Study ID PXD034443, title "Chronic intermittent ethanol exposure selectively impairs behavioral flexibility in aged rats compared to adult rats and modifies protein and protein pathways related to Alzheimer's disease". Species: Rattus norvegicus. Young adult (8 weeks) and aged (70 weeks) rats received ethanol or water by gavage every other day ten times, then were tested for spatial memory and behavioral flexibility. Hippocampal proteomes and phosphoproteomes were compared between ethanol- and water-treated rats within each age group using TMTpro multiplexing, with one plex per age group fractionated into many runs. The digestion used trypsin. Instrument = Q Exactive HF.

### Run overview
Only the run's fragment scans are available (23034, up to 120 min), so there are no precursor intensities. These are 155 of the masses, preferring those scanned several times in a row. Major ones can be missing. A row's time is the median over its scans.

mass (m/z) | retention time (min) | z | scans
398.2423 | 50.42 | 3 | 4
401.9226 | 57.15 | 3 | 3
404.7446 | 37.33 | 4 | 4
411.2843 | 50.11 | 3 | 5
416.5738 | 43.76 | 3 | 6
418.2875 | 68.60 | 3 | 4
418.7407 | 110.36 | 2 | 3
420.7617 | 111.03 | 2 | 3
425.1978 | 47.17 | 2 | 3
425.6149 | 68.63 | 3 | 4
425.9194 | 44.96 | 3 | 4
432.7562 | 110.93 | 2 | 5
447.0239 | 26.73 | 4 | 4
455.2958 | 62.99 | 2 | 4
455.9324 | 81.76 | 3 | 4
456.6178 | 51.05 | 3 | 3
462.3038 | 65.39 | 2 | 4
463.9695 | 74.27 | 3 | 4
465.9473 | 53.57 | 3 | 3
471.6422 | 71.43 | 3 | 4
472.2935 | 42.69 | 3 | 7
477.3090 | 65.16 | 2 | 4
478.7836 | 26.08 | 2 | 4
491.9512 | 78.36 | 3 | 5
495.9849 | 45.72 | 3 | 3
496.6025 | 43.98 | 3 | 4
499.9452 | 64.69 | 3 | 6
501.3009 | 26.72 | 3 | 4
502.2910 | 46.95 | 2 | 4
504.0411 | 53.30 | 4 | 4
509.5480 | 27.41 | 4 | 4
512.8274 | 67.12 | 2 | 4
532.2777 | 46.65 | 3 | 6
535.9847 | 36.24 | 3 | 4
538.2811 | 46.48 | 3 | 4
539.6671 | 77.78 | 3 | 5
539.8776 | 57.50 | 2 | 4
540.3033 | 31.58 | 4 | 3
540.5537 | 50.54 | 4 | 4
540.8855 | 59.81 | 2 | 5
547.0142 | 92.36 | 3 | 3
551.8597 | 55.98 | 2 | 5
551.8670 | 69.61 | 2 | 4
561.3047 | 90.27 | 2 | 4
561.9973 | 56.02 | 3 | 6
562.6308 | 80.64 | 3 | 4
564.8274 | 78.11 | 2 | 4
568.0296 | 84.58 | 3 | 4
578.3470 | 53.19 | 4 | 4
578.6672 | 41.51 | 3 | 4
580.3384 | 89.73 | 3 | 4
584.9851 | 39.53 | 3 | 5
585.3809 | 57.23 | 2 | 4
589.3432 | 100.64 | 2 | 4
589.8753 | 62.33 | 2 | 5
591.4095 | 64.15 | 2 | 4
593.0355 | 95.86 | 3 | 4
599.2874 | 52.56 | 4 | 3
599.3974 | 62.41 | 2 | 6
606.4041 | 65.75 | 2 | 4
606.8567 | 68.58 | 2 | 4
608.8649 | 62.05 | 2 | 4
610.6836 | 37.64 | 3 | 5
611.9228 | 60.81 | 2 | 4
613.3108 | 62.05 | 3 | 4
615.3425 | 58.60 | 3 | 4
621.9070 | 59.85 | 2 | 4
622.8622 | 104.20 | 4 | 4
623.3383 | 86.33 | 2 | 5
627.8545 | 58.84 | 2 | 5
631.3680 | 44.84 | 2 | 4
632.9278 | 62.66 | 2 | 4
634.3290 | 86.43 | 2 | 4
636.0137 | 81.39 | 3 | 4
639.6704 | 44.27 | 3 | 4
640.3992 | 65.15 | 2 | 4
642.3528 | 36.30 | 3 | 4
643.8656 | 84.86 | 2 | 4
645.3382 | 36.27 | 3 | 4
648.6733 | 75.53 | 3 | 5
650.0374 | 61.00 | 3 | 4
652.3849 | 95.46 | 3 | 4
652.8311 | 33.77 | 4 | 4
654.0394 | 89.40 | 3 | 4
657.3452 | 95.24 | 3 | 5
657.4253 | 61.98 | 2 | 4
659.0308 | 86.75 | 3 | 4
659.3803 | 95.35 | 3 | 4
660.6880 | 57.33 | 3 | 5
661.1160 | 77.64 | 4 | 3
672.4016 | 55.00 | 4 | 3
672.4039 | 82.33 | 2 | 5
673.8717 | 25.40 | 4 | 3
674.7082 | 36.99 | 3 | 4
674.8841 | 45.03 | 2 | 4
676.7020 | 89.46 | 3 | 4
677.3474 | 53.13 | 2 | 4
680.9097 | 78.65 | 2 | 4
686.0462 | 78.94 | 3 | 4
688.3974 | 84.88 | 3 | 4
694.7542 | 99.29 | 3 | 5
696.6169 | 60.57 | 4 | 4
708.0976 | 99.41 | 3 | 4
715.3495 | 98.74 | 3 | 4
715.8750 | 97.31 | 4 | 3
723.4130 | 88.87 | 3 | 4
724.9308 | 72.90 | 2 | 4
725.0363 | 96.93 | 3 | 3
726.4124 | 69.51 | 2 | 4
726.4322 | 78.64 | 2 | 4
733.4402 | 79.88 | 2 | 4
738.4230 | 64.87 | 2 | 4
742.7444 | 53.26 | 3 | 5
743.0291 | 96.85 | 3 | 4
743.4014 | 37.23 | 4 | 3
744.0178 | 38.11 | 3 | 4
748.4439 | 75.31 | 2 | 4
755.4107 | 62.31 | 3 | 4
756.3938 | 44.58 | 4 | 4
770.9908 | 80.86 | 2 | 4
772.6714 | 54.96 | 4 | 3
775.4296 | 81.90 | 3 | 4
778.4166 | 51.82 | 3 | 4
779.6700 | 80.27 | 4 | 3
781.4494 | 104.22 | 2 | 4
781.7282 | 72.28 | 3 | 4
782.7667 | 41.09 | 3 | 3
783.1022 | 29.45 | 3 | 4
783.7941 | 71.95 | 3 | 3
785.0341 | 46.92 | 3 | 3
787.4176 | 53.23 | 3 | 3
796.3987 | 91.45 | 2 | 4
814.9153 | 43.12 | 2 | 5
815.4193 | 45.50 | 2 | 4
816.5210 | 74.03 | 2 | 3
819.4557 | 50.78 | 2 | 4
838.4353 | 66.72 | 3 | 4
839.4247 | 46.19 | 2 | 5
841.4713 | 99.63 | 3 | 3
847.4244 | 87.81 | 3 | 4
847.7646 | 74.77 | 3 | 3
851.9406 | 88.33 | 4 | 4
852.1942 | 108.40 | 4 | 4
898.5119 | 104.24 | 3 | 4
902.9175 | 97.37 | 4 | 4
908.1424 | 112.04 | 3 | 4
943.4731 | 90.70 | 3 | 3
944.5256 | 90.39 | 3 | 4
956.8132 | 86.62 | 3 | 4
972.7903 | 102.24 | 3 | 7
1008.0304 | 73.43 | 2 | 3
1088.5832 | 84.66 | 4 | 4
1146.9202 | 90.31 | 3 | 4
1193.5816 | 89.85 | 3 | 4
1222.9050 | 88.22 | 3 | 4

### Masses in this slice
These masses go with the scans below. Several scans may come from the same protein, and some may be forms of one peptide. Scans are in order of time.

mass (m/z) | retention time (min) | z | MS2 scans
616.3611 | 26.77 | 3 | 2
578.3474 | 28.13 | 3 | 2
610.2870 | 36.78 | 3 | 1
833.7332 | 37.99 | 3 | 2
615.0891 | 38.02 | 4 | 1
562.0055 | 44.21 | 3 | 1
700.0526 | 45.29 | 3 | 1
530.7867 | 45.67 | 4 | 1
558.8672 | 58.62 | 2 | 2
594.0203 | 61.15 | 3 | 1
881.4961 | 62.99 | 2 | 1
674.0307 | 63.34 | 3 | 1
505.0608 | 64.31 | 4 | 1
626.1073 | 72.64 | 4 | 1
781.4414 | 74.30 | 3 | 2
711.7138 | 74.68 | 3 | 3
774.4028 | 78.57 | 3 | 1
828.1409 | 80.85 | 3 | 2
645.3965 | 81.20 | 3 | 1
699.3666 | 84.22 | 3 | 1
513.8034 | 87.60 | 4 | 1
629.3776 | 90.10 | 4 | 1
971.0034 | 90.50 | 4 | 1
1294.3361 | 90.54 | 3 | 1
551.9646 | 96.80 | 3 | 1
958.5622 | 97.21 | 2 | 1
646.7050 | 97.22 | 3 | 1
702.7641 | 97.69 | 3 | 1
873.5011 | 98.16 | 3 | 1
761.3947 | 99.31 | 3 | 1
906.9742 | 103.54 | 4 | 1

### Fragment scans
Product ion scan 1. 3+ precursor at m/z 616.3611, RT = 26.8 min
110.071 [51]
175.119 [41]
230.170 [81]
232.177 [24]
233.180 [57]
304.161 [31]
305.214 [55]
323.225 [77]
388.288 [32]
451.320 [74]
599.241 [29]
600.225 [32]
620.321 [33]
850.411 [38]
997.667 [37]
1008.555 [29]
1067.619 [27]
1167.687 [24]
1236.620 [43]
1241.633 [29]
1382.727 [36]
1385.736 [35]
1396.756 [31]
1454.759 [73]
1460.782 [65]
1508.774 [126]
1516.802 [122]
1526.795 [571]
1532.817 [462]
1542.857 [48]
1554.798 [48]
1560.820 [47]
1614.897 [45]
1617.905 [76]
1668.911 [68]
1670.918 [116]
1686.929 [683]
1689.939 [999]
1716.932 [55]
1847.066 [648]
Labelled peaks: 451.320: y1 +K(+304.21), 997.667: y3 +NK(+304.21), 620.321: b3 +(+304.21)-GEE, 850.411: b5 +TE, 1396.756: b7 +NK(+304.21), 1847.066: precursor, 305.214: intact tag
Matches:
- (+304.21)-GEETENK(+304.21)K(+304.21) (0.90)
Source protein: Dedicator of cyto-kinesis 3 (Dock3, F1M4N6)

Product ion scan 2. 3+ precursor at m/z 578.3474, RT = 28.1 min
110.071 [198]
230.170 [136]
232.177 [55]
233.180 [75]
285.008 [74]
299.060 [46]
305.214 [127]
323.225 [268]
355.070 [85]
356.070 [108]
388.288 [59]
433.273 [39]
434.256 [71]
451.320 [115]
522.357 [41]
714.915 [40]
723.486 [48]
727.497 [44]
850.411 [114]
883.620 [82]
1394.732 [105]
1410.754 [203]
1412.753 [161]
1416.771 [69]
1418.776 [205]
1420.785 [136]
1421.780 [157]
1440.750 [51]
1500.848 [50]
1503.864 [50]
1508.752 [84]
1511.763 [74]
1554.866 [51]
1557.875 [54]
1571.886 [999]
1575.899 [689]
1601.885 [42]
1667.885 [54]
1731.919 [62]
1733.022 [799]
Labelled peaks: 451.320: y1 +K(+304.21), 883.620: y2 +K(+304.21), 434.256: b1 +(+304.21)-E, 850.411: b5, 1733.022: precursor, 305.214: intact tag
Matches:
- (+304.21)-ETEADK(+304.21)K(+304.21) (0.90)
Source protein: Large ribosomal subunit protein mL46 (Mrpl46, Q5RK00)

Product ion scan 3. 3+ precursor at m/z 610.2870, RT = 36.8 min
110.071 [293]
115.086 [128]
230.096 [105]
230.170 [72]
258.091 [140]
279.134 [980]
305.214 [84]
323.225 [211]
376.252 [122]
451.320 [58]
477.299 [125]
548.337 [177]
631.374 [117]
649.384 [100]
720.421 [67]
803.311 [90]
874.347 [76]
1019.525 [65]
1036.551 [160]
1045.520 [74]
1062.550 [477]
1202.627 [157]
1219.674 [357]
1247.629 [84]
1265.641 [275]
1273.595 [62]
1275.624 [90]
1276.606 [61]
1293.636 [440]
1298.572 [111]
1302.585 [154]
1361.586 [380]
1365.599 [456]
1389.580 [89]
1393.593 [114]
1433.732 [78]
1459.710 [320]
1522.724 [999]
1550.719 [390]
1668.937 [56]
Labelled peaks: 279.134: y2 +PY, 376.252: b1 +(+304.21)-A, 477.299: b2 +T, 548.337: b3 +A, 649.384: b4 +T, 720.421: b5 +A, 1036.551: b7 +C(+57.02)R, 1293.636: b9 +PC(+57.02), 1550.719: b11 +PC(+57.02), 631.374: b4-H2O, 1019.525: b7-NH3, 1275.624: b9-H2O, 1276.606: b9-NH3, 1265.641: a9, 1522.724: a11, 305.214: intact tag
Matches:
- (+304.21)-ATATAC(+57.02)RPC(+57.02)PC(+57.02)PY (0.99)
Source protein: Heparan sulfate proteoglycan 2 (Hspg2, F1LTJ5)

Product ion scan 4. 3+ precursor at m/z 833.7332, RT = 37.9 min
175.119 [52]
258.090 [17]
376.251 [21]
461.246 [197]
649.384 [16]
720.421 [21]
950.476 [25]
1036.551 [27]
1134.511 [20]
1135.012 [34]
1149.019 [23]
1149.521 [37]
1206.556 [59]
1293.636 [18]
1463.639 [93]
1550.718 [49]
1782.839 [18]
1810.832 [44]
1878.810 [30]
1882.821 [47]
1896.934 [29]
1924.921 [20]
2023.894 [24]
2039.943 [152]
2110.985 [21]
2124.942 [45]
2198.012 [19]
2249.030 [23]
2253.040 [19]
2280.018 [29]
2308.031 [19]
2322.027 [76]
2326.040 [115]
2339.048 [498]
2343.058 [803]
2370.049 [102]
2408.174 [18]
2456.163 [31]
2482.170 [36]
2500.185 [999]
Against scan 3, the neutral mass is about 670.34 Da heavier. The peaks in common include scan 3's b1, b4, b5, b7, b9 and b11.
Labelled peaks: 175.119: y1 +R, 461.246: y4 +ASQ, 1206.556: y10, 1463.639: y12 +PC(+57.02), 376.251: b1 +(+304.21)-A, 649.384: b4 +TAT, 720.421: b5 +A, 1036.551: b7 +C(+57.02)R, 1293.636: b9 +PC(+57.02), 1550.718: b11 +PC(+57.02), 1810.832: b13 +PY, 2308.031: b18-NH3, 1782.839: a13
Matches:
- (+304.21)-ATATAC(+57.02)RPC(+57.02)PC(+57.02)PYIDASQR (0.99)
Source protein: Heparan sulfate proteoglycan 2 (Hspg2, F1LTJ5)

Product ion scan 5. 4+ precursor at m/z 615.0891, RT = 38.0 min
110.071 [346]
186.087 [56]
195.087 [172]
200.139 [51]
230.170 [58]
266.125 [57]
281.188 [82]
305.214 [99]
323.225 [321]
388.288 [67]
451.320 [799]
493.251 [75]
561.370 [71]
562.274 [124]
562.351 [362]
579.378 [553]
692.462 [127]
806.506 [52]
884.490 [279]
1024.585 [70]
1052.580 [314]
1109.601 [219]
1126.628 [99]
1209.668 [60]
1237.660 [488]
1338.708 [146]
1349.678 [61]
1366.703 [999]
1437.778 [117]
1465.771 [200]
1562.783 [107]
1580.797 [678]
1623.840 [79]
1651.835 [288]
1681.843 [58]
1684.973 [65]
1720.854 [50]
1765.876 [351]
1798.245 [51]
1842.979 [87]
Labelled peaks: 451.320: y1 +K(+304.21), 579.378: y2 +Q, 692.462: y3 +L, 806.506: y4 +N, 884.490: b7, 1052.580: b9 +PA, 1109.601: b10 +G, 1237.660: b11 +Q, 1366.703: b12 +E, 1465.771: b13 +V, 1580.797: b14 +D, 1651.835: b15 +A, 1765.876: b16 +N, 561.370: y2-H2O, 562.351: y2-NH3, 1349.678: b12-NH3, 1562.783: b14-H2O, 1024.585: a9, 1209.668: a11, 1338.708: a12, 1437.778: a13, 1623.840: a15, 186.087: GQ internal, 110.071: immonium H, 305.214: intact tag
Matches:
- (+304.21)-HGAGGISPAGQEVDANLQK(+304.21) (0.99)
Source protein: Metaxin (Mtx3, A0ABK0LPS2)

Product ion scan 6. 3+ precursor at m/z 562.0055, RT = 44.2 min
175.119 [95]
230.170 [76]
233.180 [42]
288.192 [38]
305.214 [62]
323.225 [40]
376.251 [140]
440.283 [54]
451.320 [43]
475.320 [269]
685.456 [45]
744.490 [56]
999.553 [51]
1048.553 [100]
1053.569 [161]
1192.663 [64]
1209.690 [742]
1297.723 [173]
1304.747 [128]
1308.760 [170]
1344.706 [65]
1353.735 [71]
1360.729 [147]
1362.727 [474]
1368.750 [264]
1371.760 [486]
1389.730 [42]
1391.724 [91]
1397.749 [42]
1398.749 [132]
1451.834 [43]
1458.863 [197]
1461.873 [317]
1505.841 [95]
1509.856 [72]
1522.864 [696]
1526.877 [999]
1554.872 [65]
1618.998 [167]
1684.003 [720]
Labelled peaks: none
Matches: unknown

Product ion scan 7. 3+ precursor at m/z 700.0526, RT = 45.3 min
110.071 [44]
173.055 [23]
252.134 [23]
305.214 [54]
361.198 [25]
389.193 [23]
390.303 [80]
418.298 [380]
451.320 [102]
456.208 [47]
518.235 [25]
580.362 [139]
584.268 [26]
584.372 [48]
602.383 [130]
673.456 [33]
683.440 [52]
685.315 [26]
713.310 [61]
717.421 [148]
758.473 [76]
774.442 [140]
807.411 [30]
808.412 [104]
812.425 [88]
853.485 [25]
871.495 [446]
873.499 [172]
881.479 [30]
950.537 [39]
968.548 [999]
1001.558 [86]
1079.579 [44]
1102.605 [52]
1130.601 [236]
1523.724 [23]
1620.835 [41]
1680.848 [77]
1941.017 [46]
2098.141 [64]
Labelled peaks: 451.320: y1 +K(+304.21), 580.362: y2 +E, 717.421: y3 +H, 774.442: y4 +G, 871.495: y5 +P, 968.548: y6 +P, 1680.848: y13, 418.298: b1 +(+304.21)-L, 602.383: b3 +PS, 758.473: b5 +VG, 873.499: b6 +D, 1001.558: b7 +Q, 1130.601: b8 +E, 853.485: y5-H2O, 950.537: y6-H2O, 1079.579: y7-H2O, 584.372: b3-H2O, 683.440: b4-H2O, 390.303: a1, 1102.605: a8, 2098.141: precursor, 173.055: GD internal, 252.134: PPG internal, 389.193: PPGH internal, 456.208: PSVGD internal, 518.235: PPGHE internal, 584.268: PSVGDQ internal, 110.071: immonium H, 305.214: intact tag
Matches:
- (+304.21)-LPSVGDQEPPGHEK(+304.21) (0.99)
Source protein: Solute carrier family 7 member 11 (Slc7a11, A0ABK0LY33)

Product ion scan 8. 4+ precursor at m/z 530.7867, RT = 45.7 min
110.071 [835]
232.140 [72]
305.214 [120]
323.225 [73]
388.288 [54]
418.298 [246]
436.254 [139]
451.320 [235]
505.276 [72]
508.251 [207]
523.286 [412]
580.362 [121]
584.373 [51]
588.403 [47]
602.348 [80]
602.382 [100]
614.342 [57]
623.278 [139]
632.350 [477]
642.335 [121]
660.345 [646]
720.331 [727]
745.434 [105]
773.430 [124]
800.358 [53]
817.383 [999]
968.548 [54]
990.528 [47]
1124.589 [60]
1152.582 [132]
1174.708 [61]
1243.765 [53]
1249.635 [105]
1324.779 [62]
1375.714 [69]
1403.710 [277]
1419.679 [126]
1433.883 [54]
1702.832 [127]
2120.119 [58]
Against scan 7, the neutral mass is about 21.98 Da heavier. The peaks in common include that scan's b1, b3, y1, y2 and y6. Moved by the same mass: scan 7's b8 to 1152.582, y13 to 1702.832.
Labelled peaks: 451.320: y1 +K(+304.21), 580.362: y2 +E, 436.254: y5++ +PGH, 968.548: y6 +P, 1419.679: y10, 1702.832: y13 +PSV, 418.298: b1 +(+304.21)-L, 602.382: b3 +PS, 1152.582: b8, 1249.635: b9 +P, 1403.710: b11 +PG, 584.373: b3-H2O, 1124.589: a8, 1375.714: a11, 2120.119: precursor, 110.071: immonium H, 305.214: intact tag
Matches:
- (+304.21)-LPSVGDQEPPGHEK(+304.21) + a sodium ion in place of a proton (+21.982 Da) (site open) (0.90)
Source protein: Solute carrier family 7 member 11 (Slc7a11, A0ABK0LY33)

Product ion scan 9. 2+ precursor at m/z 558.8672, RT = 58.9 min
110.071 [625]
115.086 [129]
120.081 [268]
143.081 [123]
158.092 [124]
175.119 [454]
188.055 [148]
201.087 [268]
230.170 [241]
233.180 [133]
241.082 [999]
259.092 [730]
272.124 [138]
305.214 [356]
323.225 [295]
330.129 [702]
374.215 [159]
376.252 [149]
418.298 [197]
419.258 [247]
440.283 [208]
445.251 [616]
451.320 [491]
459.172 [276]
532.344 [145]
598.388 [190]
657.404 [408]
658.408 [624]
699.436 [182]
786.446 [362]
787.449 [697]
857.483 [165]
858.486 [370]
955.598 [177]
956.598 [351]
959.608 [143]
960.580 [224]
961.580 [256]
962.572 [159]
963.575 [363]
Labelled peaks: none
Matches: none found

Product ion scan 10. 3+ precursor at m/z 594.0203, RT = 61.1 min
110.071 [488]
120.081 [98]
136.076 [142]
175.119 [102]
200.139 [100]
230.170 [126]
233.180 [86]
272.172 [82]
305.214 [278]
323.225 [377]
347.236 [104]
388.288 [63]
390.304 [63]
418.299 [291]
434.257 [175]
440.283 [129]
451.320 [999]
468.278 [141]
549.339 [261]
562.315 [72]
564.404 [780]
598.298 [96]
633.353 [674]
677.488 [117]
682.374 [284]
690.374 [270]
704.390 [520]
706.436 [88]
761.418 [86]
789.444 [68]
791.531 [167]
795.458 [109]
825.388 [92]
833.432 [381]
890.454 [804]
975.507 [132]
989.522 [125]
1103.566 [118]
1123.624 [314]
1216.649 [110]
Labelled peaks: 451.320: y1 +K(+304.21), 564.404: y2 +I, 677.488: y3 +L, 791.531: y4 +N, 434.257: b1 +(+304.21)-E, 562.315: b2 +Q, 633.353: b3 +A, 704.390: b4 +A, 833.432: b5 +E, 890.454: b6 +G, 989.522: b7 +V, 1103.566: b8 +N, 1216.649: b9 +L, 305.214: intact tag
Matches:
- (+304.21)-EQAAEGVNLIK(+304.21) (0.99)
Source protein: Mitochondrial ribosomal protein S22 (Mrps22, Q0D2L2)

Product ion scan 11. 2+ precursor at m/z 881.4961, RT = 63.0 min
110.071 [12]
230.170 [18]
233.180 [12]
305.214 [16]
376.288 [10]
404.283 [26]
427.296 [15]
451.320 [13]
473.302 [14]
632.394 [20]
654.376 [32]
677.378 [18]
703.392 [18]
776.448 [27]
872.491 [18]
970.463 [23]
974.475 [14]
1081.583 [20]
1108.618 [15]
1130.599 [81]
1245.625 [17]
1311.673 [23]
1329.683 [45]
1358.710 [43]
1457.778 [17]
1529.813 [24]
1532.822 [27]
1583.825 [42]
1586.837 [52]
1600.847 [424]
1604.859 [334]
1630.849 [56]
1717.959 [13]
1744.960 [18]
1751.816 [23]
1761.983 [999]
Labelled peaks: 451.320: y1 +K(+304.21), 1130.599: y7, 1245.625: y8 +D, 1358.710: y9 +L, 404.283: b1 +(+304.21)-V, 632.394: b3 +LD, 1081.583: b7, 1311.673: b9 +TE, 376.288: a1, 872.491: precursor-H2O++, 1761.983: precursor, 305.214: intact tag
Matches:
- (+304.21)-VLDNAIETEK(+304.21) + a sodium ion in place of a proton (+21.982 Da) (site open) (0.40)
Source protein: Spectrin beta chain (Sptbn1, A6JQC5), if the peptide is right

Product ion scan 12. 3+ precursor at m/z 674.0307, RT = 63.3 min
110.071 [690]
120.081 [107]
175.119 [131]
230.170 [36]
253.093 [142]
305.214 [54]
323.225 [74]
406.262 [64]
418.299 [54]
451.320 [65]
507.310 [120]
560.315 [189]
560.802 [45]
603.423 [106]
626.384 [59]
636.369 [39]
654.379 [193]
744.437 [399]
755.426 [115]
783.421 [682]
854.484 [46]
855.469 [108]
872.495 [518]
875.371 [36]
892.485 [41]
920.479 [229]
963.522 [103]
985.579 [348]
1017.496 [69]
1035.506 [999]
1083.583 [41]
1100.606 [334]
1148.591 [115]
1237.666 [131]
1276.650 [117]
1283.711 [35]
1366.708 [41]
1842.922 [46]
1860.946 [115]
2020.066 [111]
Labelled peaks: 175.119: y1 +R, 560.315: y5, 744.437: y7 +AL, 872.495: y8 +Q, 985.579: y9 +I, 1100.606: y10 +D, 1237.666: y11 +H, 1366.708: y12 +E, 406.262: b1 +(+304.21)-T, 507.310: b2 +T, 654.379: b3 +F, 783.421: b4 +E, 920.479: b5 +H, 1035.506: b6 +D, 1148.591: b7 +I, 1276.650: b8 +Q, 854.484: y8-H2O, 855.469: y8-NH3, 1083.583: y10-NH3, 636.369: b3-H2O, 1017.496: b6-H2O, 626.384: a3, 755.426: a4, 892.485: a5, 2020.066: precursor, 253.093: HD internal, 110.071: immonium H, 120.081: immonium F, 305.214: intact tag
Matches:
- (+304.21)-TTFEHDIQALGTQVR (0.99)
Source protein: Spectrin beta chain (Sptbn1, A6JQC5)

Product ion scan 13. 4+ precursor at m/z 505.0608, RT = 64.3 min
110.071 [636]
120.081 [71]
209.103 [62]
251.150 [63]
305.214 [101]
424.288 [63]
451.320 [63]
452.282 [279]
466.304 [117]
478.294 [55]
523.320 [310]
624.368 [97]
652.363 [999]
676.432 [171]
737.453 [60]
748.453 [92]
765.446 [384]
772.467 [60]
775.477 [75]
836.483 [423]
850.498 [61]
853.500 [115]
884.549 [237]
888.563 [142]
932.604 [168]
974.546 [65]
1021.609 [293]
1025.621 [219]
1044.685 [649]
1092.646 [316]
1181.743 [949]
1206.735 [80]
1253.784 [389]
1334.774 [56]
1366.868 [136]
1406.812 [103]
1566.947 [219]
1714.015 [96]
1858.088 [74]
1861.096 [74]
Labelled peaks: 451.320: y1 +K(+304.21), 676.432: y3 +PQ, 466.304: y5++ +VR, 1044.685: y6 +L, 1181.743: y7 +H, 452.282: b1 +(+304.21)-F, 523.320: b2 +A, 652.363: b3 +E, 765.446: b4 +L, 836.483: b5 +A, 424.288: a1, 624.368: a3, 737.453: a4, 209.103: AH internal, 251.150: HL internal, 110.071: immonium H, 120.081: immonium F, 305.214: intact tag
Matches:
- (+304.21)-FAELAHLVRPQK(+304.21) (0.99)
Source protein: Huntingtin (Htt, P51111)

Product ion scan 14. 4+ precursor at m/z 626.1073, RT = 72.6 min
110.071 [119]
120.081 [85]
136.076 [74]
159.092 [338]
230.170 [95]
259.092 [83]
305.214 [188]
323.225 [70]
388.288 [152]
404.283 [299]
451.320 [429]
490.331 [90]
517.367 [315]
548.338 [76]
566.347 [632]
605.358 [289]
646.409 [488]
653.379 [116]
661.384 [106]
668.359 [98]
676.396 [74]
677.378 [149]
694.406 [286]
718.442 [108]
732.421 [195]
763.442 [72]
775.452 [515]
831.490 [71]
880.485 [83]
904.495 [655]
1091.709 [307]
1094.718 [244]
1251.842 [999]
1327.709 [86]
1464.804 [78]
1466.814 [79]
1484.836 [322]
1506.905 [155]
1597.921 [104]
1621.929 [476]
Labelled peaks: 451.320: y1 +K(+304.21), 566.347: y2 +D, 694.406: y3 +Q, 880.485: y4 +W, 1484.836: y7 +GK(+304.21)D, 1597.921: y8 +L, 404.283: b1 +(+304.21)-V, 517.367: b2 +L, 646.409: b3 +E, 775.452: b4 +E, 904.495: b5 +E, 1506.905: b8 +LGK(+304.21), 1621.929: b9 +D, 548.338: y2-H2O, 676.396: y3-H2O, 677.378: y3-NH3, 1466.814: y7-H2O, 259.092: EE internal, 490.331: GK(+304.21) internal, 605.358: GK(+304.21)D internal, 718.442: LGK(+304.21)D internal, 159.092: immonium W, 305.214: intact tag
Matches:
- (+304.21)-VLEEELGK(+304.21)DWQDK(+304.21) (0.99)
Source protein: Atypical kinase COQ8B, mitochondrial (Coq8b, Q6AY19)

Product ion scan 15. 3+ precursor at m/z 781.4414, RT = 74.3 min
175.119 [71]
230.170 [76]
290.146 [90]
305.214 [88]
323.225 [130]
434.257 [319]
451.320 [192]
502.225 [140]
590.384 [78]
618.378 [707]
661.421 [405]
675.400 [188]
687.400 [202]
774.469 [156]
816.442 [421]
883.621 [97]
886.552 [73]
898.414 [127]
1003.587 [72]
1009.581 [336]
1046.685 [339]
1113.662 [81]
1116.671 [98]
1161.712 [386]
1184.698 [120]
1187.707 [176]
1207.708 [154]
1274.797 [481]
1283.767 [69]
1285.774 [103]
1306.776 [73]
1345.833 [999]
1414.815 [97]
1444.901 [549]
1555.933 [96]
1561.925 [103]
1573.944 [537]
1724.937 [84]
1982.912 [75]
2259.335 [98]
Labelled peaks: 451.320: y1 +K(+304.21), 883.621: y2 +K(+304.21), 1046.685: y3 +Y, 1161.712: y4 +D, 1274.797: y5 +L, 1345.833: y6 +A, 1444.901: y7 +V, 1573.944: y8 +E, 1724.937: y9 +C(+47.98), 434.257: b1 +(+304.21)-E, 618.378: b3 +AI, 898.414: b5 +C(+47.98)E, 1555.933: y8-H2O, 590.384: a3, 305.214: intact tag
Matches:
- (+304.21)-EAIC(+47.98)EVALDYK(+304.21)K(+304.21) (0.90)
Source protein: Spectrin beta chain (Sptbn1, A6JQC5)

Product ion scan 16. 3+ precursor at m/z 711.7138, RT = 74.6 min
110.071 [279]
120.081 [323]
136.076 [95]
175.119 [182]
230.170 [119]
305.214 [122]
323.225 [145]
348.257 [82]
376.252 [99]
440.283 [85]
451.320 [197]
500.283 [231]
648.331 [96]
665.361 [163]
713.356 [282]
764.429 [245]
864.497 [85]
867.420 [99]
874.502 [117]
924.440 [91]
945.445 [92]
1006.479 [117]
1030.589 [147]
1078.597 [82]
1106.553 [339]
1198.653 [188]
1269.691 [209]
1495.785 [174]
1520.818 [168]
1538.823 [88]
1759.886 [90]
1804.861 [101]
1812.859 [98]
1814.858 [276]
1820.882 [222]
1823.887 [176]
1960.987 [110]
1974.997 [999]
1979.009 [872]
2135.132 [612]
Labelled peaks: none
Matches: unknown

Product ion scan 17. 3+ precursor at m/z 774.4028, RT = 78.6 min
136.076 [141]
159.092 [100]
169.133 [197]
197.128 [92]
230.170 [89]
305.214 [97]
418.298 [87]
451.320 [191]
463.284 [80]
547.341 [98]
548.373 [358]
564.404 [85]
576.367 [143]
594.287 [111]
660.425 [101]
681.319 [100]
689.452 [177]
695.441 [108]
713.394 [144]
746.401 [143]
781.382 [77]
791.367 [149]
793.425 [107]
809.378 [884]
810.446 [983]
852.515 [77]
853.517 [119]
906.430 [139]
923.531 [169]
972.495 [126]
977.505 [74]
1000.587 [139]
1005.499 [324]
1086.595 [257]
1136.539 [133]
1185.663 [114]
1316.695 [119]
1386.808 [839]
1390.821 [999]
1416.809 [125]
Labelled peaks: 713.394: y6, 810.446: y7 +P, 923.531: y8 +I, 1086.595: y9 +Y, 1185.663: y10 +V, 1316.695: y11 +M, 594.287: b2 +(+304.21)-EC(+57.02), 681.319: b3 +S, 809.378: b4 +Q, 906.430: b5 +P, 1005.499: b6 +V, 1136.539: b7 +M, 793.425: y7-NH3, 791.367: b4-H2O, 781.382: a4, 977.505: a6, 169.133: PV-CO internal, 197.128: PV internal, 136.076: immonium Y, 305.214: intact tag
Matches:
- (+304.21)-EC(+57.02)SQPVMVYIPPQAELR (0.99)
Source protein: Acetyl-CoA carboxylase 1 (Acaca, P11497)

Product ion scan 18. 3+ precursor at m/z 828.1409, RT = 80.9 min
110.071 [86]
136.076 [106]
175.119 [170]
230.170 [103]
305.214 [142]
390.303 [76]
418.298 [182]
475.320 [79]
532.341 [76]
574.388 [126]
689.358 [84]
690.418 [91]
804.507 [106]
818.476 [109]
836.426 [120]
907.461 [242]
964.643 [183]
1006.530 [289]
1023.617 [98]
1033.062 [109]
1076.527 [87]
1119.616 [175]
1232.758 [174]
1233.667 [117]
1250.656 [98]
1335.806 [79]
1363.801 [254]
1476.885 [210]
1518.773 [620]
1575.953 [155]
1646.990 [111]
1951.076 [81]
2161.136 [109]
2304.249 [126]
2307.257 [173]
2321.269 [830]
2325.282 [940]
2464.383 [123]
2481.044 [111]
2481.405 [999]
Labelled peaks: 175.119: y1 +R, 689.358: y6, 836.426: y7 +F, 907.461: y8 +A, 1006.530: y9 +V, 1119.616: y10 +I, 1250.656: y11 +M, 1518.773: y14 +PGN, 1951.076: y15 +K(+304.21), 1033.062: y16++ +N, 418.298: b1 +(+304.21)-I, 532.341: b2 +N, 964.643: b3 +K(+304.21), 1232.758: b6 +PGN, 1363.801: b7 +M, 1476.885: b8 +I, 1575.953: b9 +V, 1646.990: b10 +A, 390.303: a1, 1335.806: a7, 305.214: intact tag
Matches:
- (+304.21)-INK(+304.21)PGNMIVAFSNLAER (0.99)
Source protein: Ubiquitin conjugation factor E4 A (Ube4a, Q6P7A2)

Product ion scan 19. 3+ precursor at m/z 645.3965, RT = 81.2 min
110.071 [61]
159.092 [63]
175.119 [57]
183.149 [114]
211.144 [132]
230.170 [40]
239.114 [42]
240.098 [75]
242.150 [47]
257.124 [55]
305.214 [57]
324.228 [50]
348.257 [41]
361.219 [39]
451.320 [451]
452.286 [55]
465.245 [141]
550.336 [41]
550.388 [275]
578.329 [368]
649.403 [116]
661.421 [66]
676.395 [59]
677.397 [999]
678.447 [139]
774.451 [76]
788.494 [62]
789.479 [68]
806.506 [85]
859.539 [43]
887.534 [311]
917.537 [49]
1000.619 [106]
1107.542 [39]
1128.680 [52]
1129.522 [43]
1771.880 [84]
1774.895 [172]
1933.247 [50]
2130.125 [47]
Labelled peaks: 451.320: y1 +K(+304.21), 550.388: y2 +V, 678.447: y3 +Q, 806.506: y4 +Q, 465.245: b1 +(+304.21)-C(+57.02), 578.329: b2 +L, 677.397: b3 +V, 774.451: b4 +P, 887.534: b5 +L, 1000.619: b6 +L, 1128.680: b7 +Q, 661.421: y3-NH3, 788.494: y4-H2O, 789.479: y4-NH3, 917.537: y5-NH3, 550.336: a2, 649.403: a3, 859.539: a5, 183.149: PL-CO internal, 211.144: PL internal, 242.150: LQ internal, 257.124: QQ internal, 324.228: PLL internal, 452.286: PLLQ internal, 305.214: intact tag
Matches:
- (+304.21)-C(+57.02)LVPLLQQQVK(+304.21) (0.99)
Source protein: Huntingtin (Htt, P51111)

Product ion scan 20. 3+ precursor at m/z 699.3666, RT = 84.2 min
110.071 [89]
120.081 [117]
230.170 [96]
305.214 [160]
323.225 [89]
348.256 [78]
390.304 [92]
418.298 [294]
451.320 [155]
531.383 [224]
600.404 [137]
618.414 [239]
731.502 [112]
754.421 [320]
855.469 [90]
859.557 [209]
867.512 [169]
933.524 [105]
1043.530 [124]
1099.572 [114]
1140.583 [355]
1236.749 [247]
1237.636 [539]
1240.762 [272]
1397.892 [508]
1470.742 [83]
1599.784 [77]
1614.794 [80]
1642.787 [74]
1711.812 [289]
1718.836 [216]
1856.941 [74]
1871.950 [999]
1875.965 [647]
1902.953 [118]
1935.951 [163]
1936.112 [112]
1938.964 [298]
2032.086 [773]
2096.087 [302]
Labelled peaks: none
Matches: not identified

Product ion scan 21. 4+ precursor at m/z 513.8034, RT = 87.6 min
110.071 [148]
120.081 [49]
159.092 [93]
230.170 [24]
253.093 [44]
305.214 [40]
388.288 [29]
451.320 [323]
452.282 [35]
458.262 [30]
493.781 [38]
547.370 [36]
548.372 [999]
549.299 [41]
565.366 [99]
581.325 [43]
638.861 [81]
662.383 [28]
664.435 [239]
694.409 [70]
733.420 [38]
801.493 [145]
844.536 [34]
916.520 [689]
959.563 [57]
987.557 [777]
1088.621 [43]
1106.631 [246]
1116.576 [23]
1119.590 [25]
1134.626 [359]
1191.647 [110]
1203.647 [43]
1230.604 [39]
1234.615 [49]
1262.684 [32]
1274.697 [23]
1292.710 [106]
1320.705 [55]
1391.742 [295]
Labelled peaks: 451.320: y1 +K(+304.21), 548.372: y2 +P, 452.282: b1 +(+304.21)-F, 565.366: b2 +L, 664.435: b3 +V, 801.493: b4 +H, 916.520: b5 +D, 987.557: b6 +A, 1134.626: b7 +F, 1320.705: b8 +W, 1391.742: b9 +A, 959.563: a6, 1106.631: a7, 1292.710: a8, 253.093: HD internal, 110.071: immonium H, 120.081: immonium F, 159.092: immonium W, 305.214: intact tag
Matches:
- (+304.21)-FLVHDAFWALPK(+304.21) (0.99)
Source protein: Heparan sulfate proteoglycan 2 (Hspg2, F1LTJ5)

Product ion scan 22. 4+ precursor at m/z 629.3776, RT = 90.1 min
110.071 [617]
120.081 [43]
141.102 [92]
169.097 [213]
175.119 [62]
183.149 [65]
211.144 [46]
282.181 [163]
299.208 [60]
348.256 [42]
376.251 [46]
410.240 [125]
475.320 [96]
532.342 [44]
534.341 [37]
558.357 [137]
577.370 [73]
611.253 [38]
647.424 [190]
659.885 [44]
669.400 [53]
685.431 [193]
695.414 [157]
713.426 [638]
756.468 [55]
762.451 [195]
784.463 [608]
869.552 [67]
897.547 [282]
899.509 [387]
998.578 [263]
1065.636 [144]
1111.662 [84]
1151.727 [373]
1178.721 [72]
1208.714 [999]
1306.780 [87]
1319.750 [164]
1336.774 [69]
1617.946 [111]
Labelled peaks: 175.119: y1 +R, 534.341: y4 +FVL, 647.424: y5 +L, 762.451: y6 +D, 899.509: y7 +H, 998.578: y8 +V, 1111.662: y9 +I, 1208.714: y10 +P, 1336.774: y11 +Q, 1617.946: y14 +PAL, 376.251: b1 +(+304.21)-A, 475.320: b2 +V, 713.426: b4 +TH, 784.463: b5 +A, 897.547: b6 +I, 1065.636: b8 +PA, 1178.721: b9 +L, 1306.780: b10 +Q, 1319.750: y11-NH3, 659.885: y11-H2O++, 558.357: b3-H2O, 695.414: b4-H2O, 348.256: a1, 685.431: a4, 756.468: a5, 869.552: a6, 141.102: PA-CO internal, 169.097: PA internal, 183.149: IP-CO internal, 211.144: IP internal, 282.181: AIP internal, 410.240: PALQ internal, 110.071: immonium H, 120.081: immonium F
Matches:
- (+304.21)-AVTHAIPALQPIVHDLFVLR (0.99)
Source protein: Huntingtin (Htt, P51111)

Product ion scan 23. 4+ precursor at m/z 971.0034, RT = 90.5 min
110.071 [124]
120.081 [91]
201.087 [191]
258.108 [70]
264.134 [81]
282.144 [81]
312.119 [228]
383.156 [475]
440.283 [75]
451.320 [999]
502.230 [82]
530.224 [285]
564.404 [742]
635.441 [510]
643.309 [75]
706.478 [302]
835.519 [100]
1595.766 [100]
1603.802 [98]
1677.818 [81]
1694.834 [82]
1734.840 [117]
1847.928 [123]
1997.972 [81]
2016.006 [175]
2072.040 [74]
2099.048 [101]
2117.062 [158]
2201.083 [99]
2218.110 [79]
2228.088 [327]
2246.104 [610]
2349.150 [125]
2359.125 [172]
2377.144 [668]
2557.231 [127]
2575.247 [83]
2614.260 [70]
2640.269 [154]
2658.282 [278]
Labelled peaks: 451.320: y1 +K(+304.21), 564.404: y2 +I, 635.441: y3 +A, 706.478: y4 +A, 835.519: y5 +E, 1595.766: b11, 1694.834: b12 +V, 2016.006: b15 +LAH, 2117.062: b16 +T, 2246.104: b17 +E, 2377.144: b18 +M, 2575.247: b20 +PT, 1677.818: b12-NH3, 2099.048: b16-H2O, 2228.088: b17-H2O, 2359.125: b18-H2O, 2557.231: b20-H2O, 2658.282: b21-H2O, 2218.110: a17, 2349.150: a18, 201.087: AE internal, 258.108: QE internal, 110.071: immonium H, 120.081: immonium F
Matches:
- (+304.21)-QAEAFLN(-17.03)NQEYVLAHTEMPTTLEGAEAAIK(+304.21) (0.10)
- (+304.21)-QAEAFLNN(-17.03)QEYVLAHTEMPTTLEGAEAAIK(+304.21) (0.10)
- (+304.21)-Q(-17.03)AEAFLNNQEYVLAHTEMPTTLEGAEAAIK(+304.21) (0.05)
- (+304.21)-QAEAFLNNQ(-17.03)EYVLAHTEMPTTLEGAEAAIK(+304.21) (0.05)
Source protein: Spectrin beta chain (Sptbn1, A6JQC5), if the peptide is right

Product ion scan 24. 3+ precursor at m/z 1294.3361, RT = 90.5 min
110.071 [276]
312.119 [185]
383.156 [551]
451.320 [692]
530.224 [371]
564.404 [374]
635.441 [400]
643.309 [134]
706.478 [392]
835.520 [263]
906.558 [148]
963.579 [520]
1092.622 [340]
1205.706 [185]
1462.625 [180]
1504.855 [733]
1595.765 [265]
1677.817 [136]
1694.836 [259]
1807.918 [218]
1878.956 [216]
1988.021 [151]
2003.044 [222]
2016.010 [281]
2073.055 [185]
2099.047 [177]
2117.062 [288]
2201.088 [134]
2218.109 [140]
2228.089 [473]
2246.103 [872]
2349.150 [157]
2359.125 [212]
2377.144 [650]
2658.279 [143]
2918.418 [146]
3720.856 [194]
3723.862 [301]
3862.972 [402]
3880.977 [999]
Labelled peaks: 451.320: y1 +K(+304.21), 564.404: y2 +I, 635.441: y3 +A, 706.478: y4 +A, 835.520: y5 +E, 906.558: y6 +A, 963.579: y7 +G, 1092.622: y8 +E, 1205.706: y9 +L, 1504.855: y12 +PTT, 2003.044: y16, 1595.765: b11, 1694.836: b12 +V, 1807.918: b13 +L, 1878.956: b14 +A, 2016.010: b15 +H, 2117.062: b16 +T, 2246.103: b17 +E, 2377.144: b18 +M, 2918.418: b23, 1677.817: b12-NH3, 2099.047: b16-H2O, 2228.089: b17-H2O, 2359.125: b18-H2O, 2658.279: b21-H2O, 1988.021: a15, 2218.109: a17, 2349.150: a18, 3880.977: precursor, 110.071: immonium H
Matches:
- (+304.21)-QAEAFLN(-17.03)NQEYVLAHTEMPTTLEGAEAAIK(+304.21) (0.25)
- (+304.21)-QAEAFLNN(-17.03)QEYVLAHTEMPTTLEGAEAAIK(+304.21) (0.25)
- (+304.21)-Q(-17.03)AEAFLNNQEYVLAHTEMPTTLEGAEAAIK(+304.21) (0.10)
- (+304.21)-QAEAFLNNQ(-17.03)EYVLAHTEMPTTLEGAEAAIK(+304.21) (0.10)
Source protein: Spectrin beta chain (Sptbn1, A6JQC5), if the peptide is right

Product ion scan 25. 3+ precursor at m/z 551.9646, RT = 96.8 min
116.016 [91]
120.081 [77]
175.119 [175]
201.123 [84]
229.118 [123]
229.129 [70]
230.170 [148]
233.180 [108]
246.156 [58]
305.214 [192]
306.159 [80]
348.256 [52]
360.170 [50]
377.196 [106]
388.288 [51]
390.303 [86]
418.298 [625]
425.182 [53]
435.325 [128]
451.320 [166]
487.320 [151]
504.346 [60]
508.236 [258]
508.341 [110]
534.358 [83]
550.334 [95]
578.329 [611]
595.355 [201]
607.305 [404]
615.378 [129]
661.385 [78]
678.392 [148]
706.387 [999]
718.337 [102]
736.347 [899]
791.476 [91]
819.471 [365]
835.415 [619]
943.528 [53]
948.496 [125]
Labelled peaks: 175.119: y1 +R, 246.156: y2 +A, 377.196: y3 +M, 508.236: y4 +M, 607.305: y5 +V, 736.347: y6 +E, 835.415: y7 +V, 948.496: y8 +L, 418.298: b1 +(+304.21)-L, 578.329: b2 +C(+57.02), 706.387: b3 +Q, 819.471: b4 +L, 229.129: y2-NH3, 360.170: y3-NH3, 718.337: y6-H2O, 390.303: a1, 550.334: a2, 678.392: a3, 791.476: a4, 201.123: VE-CO internal, 229.118: VE internal, 305.214: intact tag
Matches:
- (+304.21)-LC(+57.02)QLVEVMMAR (0.99)
Source protein: Neurofibromin (Nf1, P97526)

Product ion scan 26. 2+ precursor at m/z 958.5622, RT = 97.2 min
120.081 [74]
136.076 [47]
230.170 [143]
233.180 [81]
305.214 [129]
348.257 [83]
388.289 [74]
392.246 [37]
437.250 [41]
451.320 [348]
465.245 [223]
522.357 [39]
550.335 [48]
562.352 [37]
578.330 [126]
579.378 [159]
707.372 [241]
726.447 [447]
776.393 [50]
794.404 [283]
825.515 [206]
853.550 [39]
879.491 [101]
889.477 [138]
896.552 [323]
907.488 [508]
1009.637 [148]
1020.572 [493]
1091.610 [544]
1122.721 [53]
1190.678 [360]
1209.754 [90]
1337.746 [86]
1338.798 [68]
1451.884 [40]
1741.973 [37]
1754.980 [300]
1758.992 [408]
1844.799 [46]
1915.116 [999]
Labelled peaks: 451.320: y1 +K(+304.21), 579.378: y2 +Q, 726.447: y3 +F, 825.515: y4 +V, 896.552: y5 +A, 1009.637: y6 +I, 1122.721: y7 +L, 1209.754: y8 +S, 1338.798: y9 +E, 1451.884: y10 +I, 465.245: b1 +(+304.21)-C(+57.02), 578.330: b2 +I, 707.372: b3 +E, 794.404: b4 +S, 907.488: b5 +L, 1020.572: b6 +I, 1091.610: b7 +A, 1190.678: b8 +V, 1337.746: b9 +F, 562.352: y2-NH3, 776.393: b4-H2O, 889.477: b5-H2O, 437.250: a1, 550.335: a2, 879.491: a5, 120.081: immonium F, 305.214: intact tag
Matches:
- (+304.21)-C(+57.02)IESLIAVFQK(+304.21) (0.99)
Source protein: Protein S100-A11 (S100a11, Q6B345)

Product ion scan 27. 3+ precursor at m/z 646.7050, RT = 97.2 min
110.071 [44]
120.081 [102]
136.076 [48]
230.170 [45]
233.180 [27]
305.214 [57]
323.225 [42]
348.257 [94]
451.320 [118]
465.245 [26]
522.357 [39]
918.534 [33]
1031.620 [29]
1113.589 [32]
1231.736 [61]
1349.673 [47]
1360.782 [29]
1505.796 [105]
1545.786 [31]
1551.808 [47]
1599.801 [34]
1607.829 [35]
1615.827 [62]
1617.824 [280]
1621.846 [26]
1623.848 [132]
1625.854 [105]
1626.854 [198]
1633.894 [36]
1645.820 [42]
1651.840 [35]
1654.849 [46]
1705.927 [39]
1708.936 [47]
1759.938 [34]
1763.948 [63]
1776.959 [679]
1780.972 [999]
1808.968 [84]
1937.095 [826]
Labelled peaks: none
Matches: unidentified

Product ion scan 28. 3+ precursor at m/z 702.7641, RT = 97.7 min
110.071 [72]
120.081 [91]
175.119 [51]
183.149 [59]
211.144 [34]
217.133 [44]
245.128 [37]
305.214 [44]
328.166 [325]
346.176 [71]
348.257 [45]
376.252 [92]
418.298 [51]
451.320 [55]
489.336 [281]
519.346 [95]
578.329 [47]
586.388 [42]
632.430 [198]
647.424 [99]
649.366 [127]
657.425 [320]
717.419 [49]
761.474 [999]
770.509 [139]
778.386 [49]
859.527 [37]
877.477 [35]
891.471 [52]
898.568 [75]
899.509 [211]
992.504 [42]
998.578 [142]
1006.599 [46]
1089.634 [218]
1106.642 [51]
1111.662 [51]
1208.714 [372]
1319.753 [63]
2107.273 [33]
Compared with scan 22, the neutral mass is about 408.21 Da lighter. Recurring here: scan 22's b1, y1, y5, y7, y8, y9 and y10. Moved by the same mass: scan 22's b6 to 489.336 (b2 here), b8 to 657.425 (b4 here), b9 to 770.509 (b5 here), b10 to 898.568 (b6 here).
Labelled peaks: 175.119: y1 +R, 647.424: y5, 899.509: y7 +HD, 998.578: y8 +V, 1111.662: y9 +I, 1208.714: y10 +P, 376.252: b1 +(+304.21)-A, 489.336: b2 +I, 586.388: b3 +P, 657.425: b4 +A, 770.509: b5 +L, 898.568: b6 +Q, 1319.753: y11-NH3, 348.257: a1, 183.149: IP-CO internal, 211.144: IP internal, 110.071: immonium H, 120.081: immonium F, 305.214: intact tag
Matches:
- (+304.21)-AIPALQPIVHDLFVLR (0.99)
Source protein: Huntingtin (Htt, P51111)

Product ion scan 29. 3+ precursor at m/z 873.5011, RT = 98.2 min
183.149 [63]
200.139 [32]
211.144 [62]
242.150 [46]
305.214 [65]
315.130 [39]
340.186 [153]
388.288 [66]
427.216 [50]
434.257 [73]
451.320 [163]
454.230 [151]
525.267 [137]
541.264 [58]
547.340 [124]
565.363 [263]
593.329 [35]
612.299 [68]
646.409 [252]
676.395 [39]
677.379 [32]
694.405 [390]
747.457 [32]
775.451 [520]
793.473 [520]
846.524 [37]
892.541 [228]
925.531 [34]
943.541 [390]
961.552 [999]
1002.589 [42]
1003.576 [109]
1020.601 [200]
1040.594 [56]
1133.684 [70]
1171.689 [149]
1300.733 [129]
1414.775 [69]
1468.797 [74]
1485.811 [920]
Labelled peaks: 451.320: y1 +K(+304.21), 565.363: y2 +N, 694.405: y3 +E, 793.473: y4 +V, 892.541: y5 +V, 1020.601: y6 +Q, 1133.684: y7 +I, 434.257: b1 +(+304.21)-E, 547.340: b2 +L, 646.409: b3 +V, 775.451: b4 +E, 961.552: b6 +VS, 1171.689: b8 +PL, 1300.733: b9 +E, 1414.775: b10 +N, 1485.811: b11 +A, 676.395: y3-H2O, 677.379: y3-NH3, 1002.589: y6-H2O, 1003.576: y6-NH3, 943.541: b6-H2O, 1040.594: b7-H2O, 1468.797: b11-NH3, 747.457: a4, 183.149: PL-CO internal, 211.144: PL internal, 242.150: IQ internal, 315.130: ENA internal, 340.186: PLE internal, 427.216: SPLE internal, 454.230: PLEN internal, 525.267: PLENA internal, 305.214: intact tag
Matches:
- (+304.21)-ELVEVSPLENAIQVVENK(+304.21) (0.99)
Source protein: Dedicator of cyto-kinesis 3 (Dock3, F1M4N6)

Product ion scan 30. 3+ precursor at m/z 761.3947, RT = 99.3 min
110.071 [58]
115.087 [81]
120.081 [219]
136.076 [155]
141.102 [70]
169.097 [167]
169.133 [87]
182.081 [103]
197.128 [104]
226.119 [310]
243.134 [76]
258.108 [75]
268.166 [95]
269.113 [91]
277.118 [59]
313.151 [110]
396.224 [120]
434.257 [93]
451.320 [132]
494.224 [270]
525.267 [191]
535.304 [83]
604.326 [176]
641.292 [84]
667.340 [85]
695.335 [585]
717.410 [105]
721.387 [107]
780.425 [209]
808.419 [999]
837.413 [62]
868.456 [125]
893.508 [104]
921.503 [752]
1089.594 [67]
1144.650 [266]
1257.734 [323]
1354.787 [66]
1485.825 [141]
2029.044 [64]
Labelled peaks: 182.081: y1 +Y, 269.113: y2 +S, 494.224: y4 +PQ, 641.292: y5 +F, 837.413: y7 +PV, 434.257: b1 +(+304.21)-E, 535.304: b2 +T, 695.335: b3 +C(+57.02), 808.419: b4 +L, 921.503: b5 +I, 1089.594: b7 +PA, 667.340: a3, 780.425: a4, 893.508: a5, 141.102: PA-CO internal, 169.097: PA internal, 169.133: PV-CO internal, 197.128: PV internal, 226.119: PQ internal, 258.108: QE internal, 268.166: PAV internal, 313.151: PQS internal, 396.224: PAVQ internal, 525.267: PAVQE internal, 120.081: immonium F, 136.076: immonium Y
Matches:
- (+304.21)-ETC(+57.02)LIPAVQEPVFPQSY (0.99)
Source protein: Ubiquitin conjugation factor E4 A (Ube4a, Q6P7A2)

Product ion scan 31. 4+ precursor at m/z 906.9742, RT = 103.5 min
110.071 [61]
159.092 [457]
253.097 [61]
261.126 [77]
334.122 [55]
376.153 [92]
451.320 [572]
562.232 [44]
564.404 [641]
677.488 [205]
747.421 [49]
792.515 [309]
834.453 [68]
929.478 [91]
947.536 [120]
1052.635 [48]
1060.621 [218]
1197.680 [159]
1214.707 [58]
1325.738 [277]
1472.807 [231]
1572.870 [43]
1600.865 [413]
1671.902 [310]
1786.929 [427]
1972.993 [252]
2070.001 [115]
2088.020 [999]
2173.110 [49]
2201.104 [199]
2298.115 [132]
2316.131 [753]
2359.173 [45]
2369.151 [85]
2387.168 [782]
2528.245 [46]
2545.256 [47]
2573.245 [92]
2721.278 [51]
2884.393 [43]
Labelled peaks: 451.320: y1 +K(+304.21), 564.404: y2 +L, 677.488: y3 +I, 792.515: y4 +D, 1052.635: y6 +M(+15.99)L, 747.421: b4, 834.453: b5 +S, 947.536: b6 +L, 1060.621: b7 +L, 1197.680: b8 +H, 1325.738: b9 +Q, 1472.807: b10 +F, 1600.865: b11 +Q, 1671.902: b12 +A, 1786.929: b13 +D, 929.478: b14++ +A, 1972.993: b15 +D, 2088.020: b16 +D, 2201.104: b17 +I, 2316.131: b18 +D, 2387.168: b19 +A, 2573.245: b20 +W, 2070.001: b16-H2O, 2298.115: b18-H2O, 2369.151: b19-H2O, 2884.393: b23-CH4SO, 1572.870: a11, 2173.110: a17, 2359.173: a19, 2545.256: a20, 261.126: M(+15.99)L internal, 334.122: WM(+15.99) internal, 376.153: M(+15.99)LD internal, 562.232: WM(+15.99)LD internal, 110.071: immonium H, 159.092: immonium W
Matches:
- (+304.21)-LEEASLLHQFQADADDIDAWM(+15.99)LDILK(+304.21) (0.99)
Source protein: Spectrin beta chain (Sptbn1, A6JQC5)

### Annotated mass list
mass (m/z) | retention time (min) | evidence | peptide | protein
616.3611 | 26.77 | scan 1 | (+304.21)-GEETENK(+304.21)K(+304.21) | Dock3
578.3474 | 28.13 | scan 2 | (+304.21)-ETEADK(+304.21)K(+304.21) | Mrpl46
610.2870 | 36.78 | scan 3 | (+304.21)-ATATAC(+57.02)RPC(+57.02)PC(+57.02)PY | Hspg2
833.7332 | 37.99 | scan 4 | (+304.21)-ATATAC(+57.02)RPC(+57.02)PC(+57.02)PYIDASQR | Hspg2
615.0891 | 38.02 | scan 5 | (+304.21)-HGAGGISPAGQEVDANLQK(+304.21) | Mtx3
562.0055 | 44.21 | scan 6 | not assigned | -
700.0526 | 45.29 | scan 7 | (+304.21)-LPSVGDQEPPGHEK(+304.21) | Slc7a11
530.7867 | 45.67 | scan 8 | (+304.21)-LPSVGDQEPPGHEK(+304.21) plus a sodium ion in place of a proton (+21.982 Da), site not determined | Slc7a11
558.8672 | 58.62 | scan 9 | not assigned | -
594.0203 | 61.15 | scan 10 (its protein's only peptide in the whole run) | (+304.21)-EQAAEGVNLIK(+304.21) | Mrps22 (rests on one peptide)
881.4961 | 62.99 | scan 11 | (+304.21)-VLDNAIETEK(+304.21), carrying a sodium ion in place of a proton (+21.982 Da) at an undetermined site (only a guess) | Sptbn1, if the peptide is right
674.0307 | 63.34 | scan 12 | (+304.21)-TTFEHDIQALGTQVR | Sptbn1
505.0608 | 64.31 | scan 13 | (+304.21)-FAELAHLVRPQK(+304.21) | Htt
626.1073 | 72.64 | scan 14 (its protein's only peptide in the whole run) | (+304.21)-VLEEELGK(+304.21)DWQDK(+304.21) | Coq8b (rests on one peptide)
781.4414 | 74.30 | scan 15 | (+304.21)-EAIC(+47.98)EVALDYK(+304.21)K(+304.21) | Sptbn1
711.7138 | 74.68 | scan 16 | not assigned | -
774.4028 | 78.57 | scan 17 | (+304.21)-EC(+57.02)SQPVMVYIPPQAELR | Acaca
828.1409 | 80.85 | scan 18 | (+304.21)-INK(+304.21)PGNMIVAFSNLAER | Ube4a
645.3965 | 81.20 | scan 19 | (+304.21)-C(+57.02)LVPLLQQQVK(+304.21) | Htt
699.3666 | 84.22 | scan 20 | not assigned | -
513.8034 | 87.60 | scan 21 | (+304.21)-FLVHDAFWALPK(+304.21) | Hspg2
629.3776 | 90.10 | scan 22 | (+304.21)-AVTHAIPALQPIVHDLFVLR | Htt
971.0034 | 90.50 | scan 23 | (+304.21)-QAEAFLN(-17.03)NQEYVLAHTEMPTTLEGAEAAIK(+304.21) (only a guess) | Sptbn1, if the peptide is right
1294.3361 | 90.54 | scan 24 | (+304.21)-QAEAFLN(-17.03)NQEYVLAHTEMPTTLEGAEAAIK(+304.21) (only a guess) | Sptbn1, if the peptide is right
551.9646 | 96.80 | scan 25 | (+304.21)-LC(+57.02)QLVEVMMAR | Nf1
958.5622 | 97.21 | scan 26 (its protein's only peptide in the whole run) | (+304.21)-C(+57.02)IESLIAVFQK(+304.21) | S100a11 (rests on one peptide)
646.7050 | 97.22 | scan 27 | not assigned | -
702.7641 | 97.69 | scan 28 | (+304.21)-AIPALQPIVHDLFVLR | Htt
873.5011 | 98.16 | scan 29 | (+304.21)-ELVEVSPLENAIQVVENK(+304.21) | Dock3
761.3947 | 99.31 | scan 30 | (+304.21)-ETC(+57.02)LIPAVQEPVFPQSY | Ube4a
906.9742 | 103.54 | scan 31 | (+304.21)-LEEASLLHQFQADADDIDAWM(+15.99)LDILK(+304.21) | Sptbn1

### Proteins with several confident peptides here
- Scans 1 and 29: 2 peptides of Dedicator of cyto-kinesis 3 (Dock3, F1M4N6). These scans cover residues 1209-1216 and 1500-1517 of its 2071 residues.
- Scans 3, 4 and 21: 3 peptides of Heparan sulfate proteoglycan 2 (Hspg2, F1LTJ5). These scans cover residues 605-616 and 822-840 of its 4408 residues.
- Scans 12, 15 and 31: 3 peptides of Spectrin beta chain (Sptbn1, A6JQC5). These scans cover residues 740-765, 1847-1861 and 2258-2269 of its 2363 residues. Scans 11, 23 and 24 may belong here too.
- Scans 13, 19, 22 and 28: 4 peptides of Huntingtin (Htt, P51111). These scans cover residues 160-171, 290-300 and 1505-1524 of its 3110 residues.
- Scans 18 and 30: 2 peptides of Ubiquitin conjugation factor E4 A (Ube4a, Q6P7A2). These scans cover residues 488-504 and 954-970 of its 1066 residues.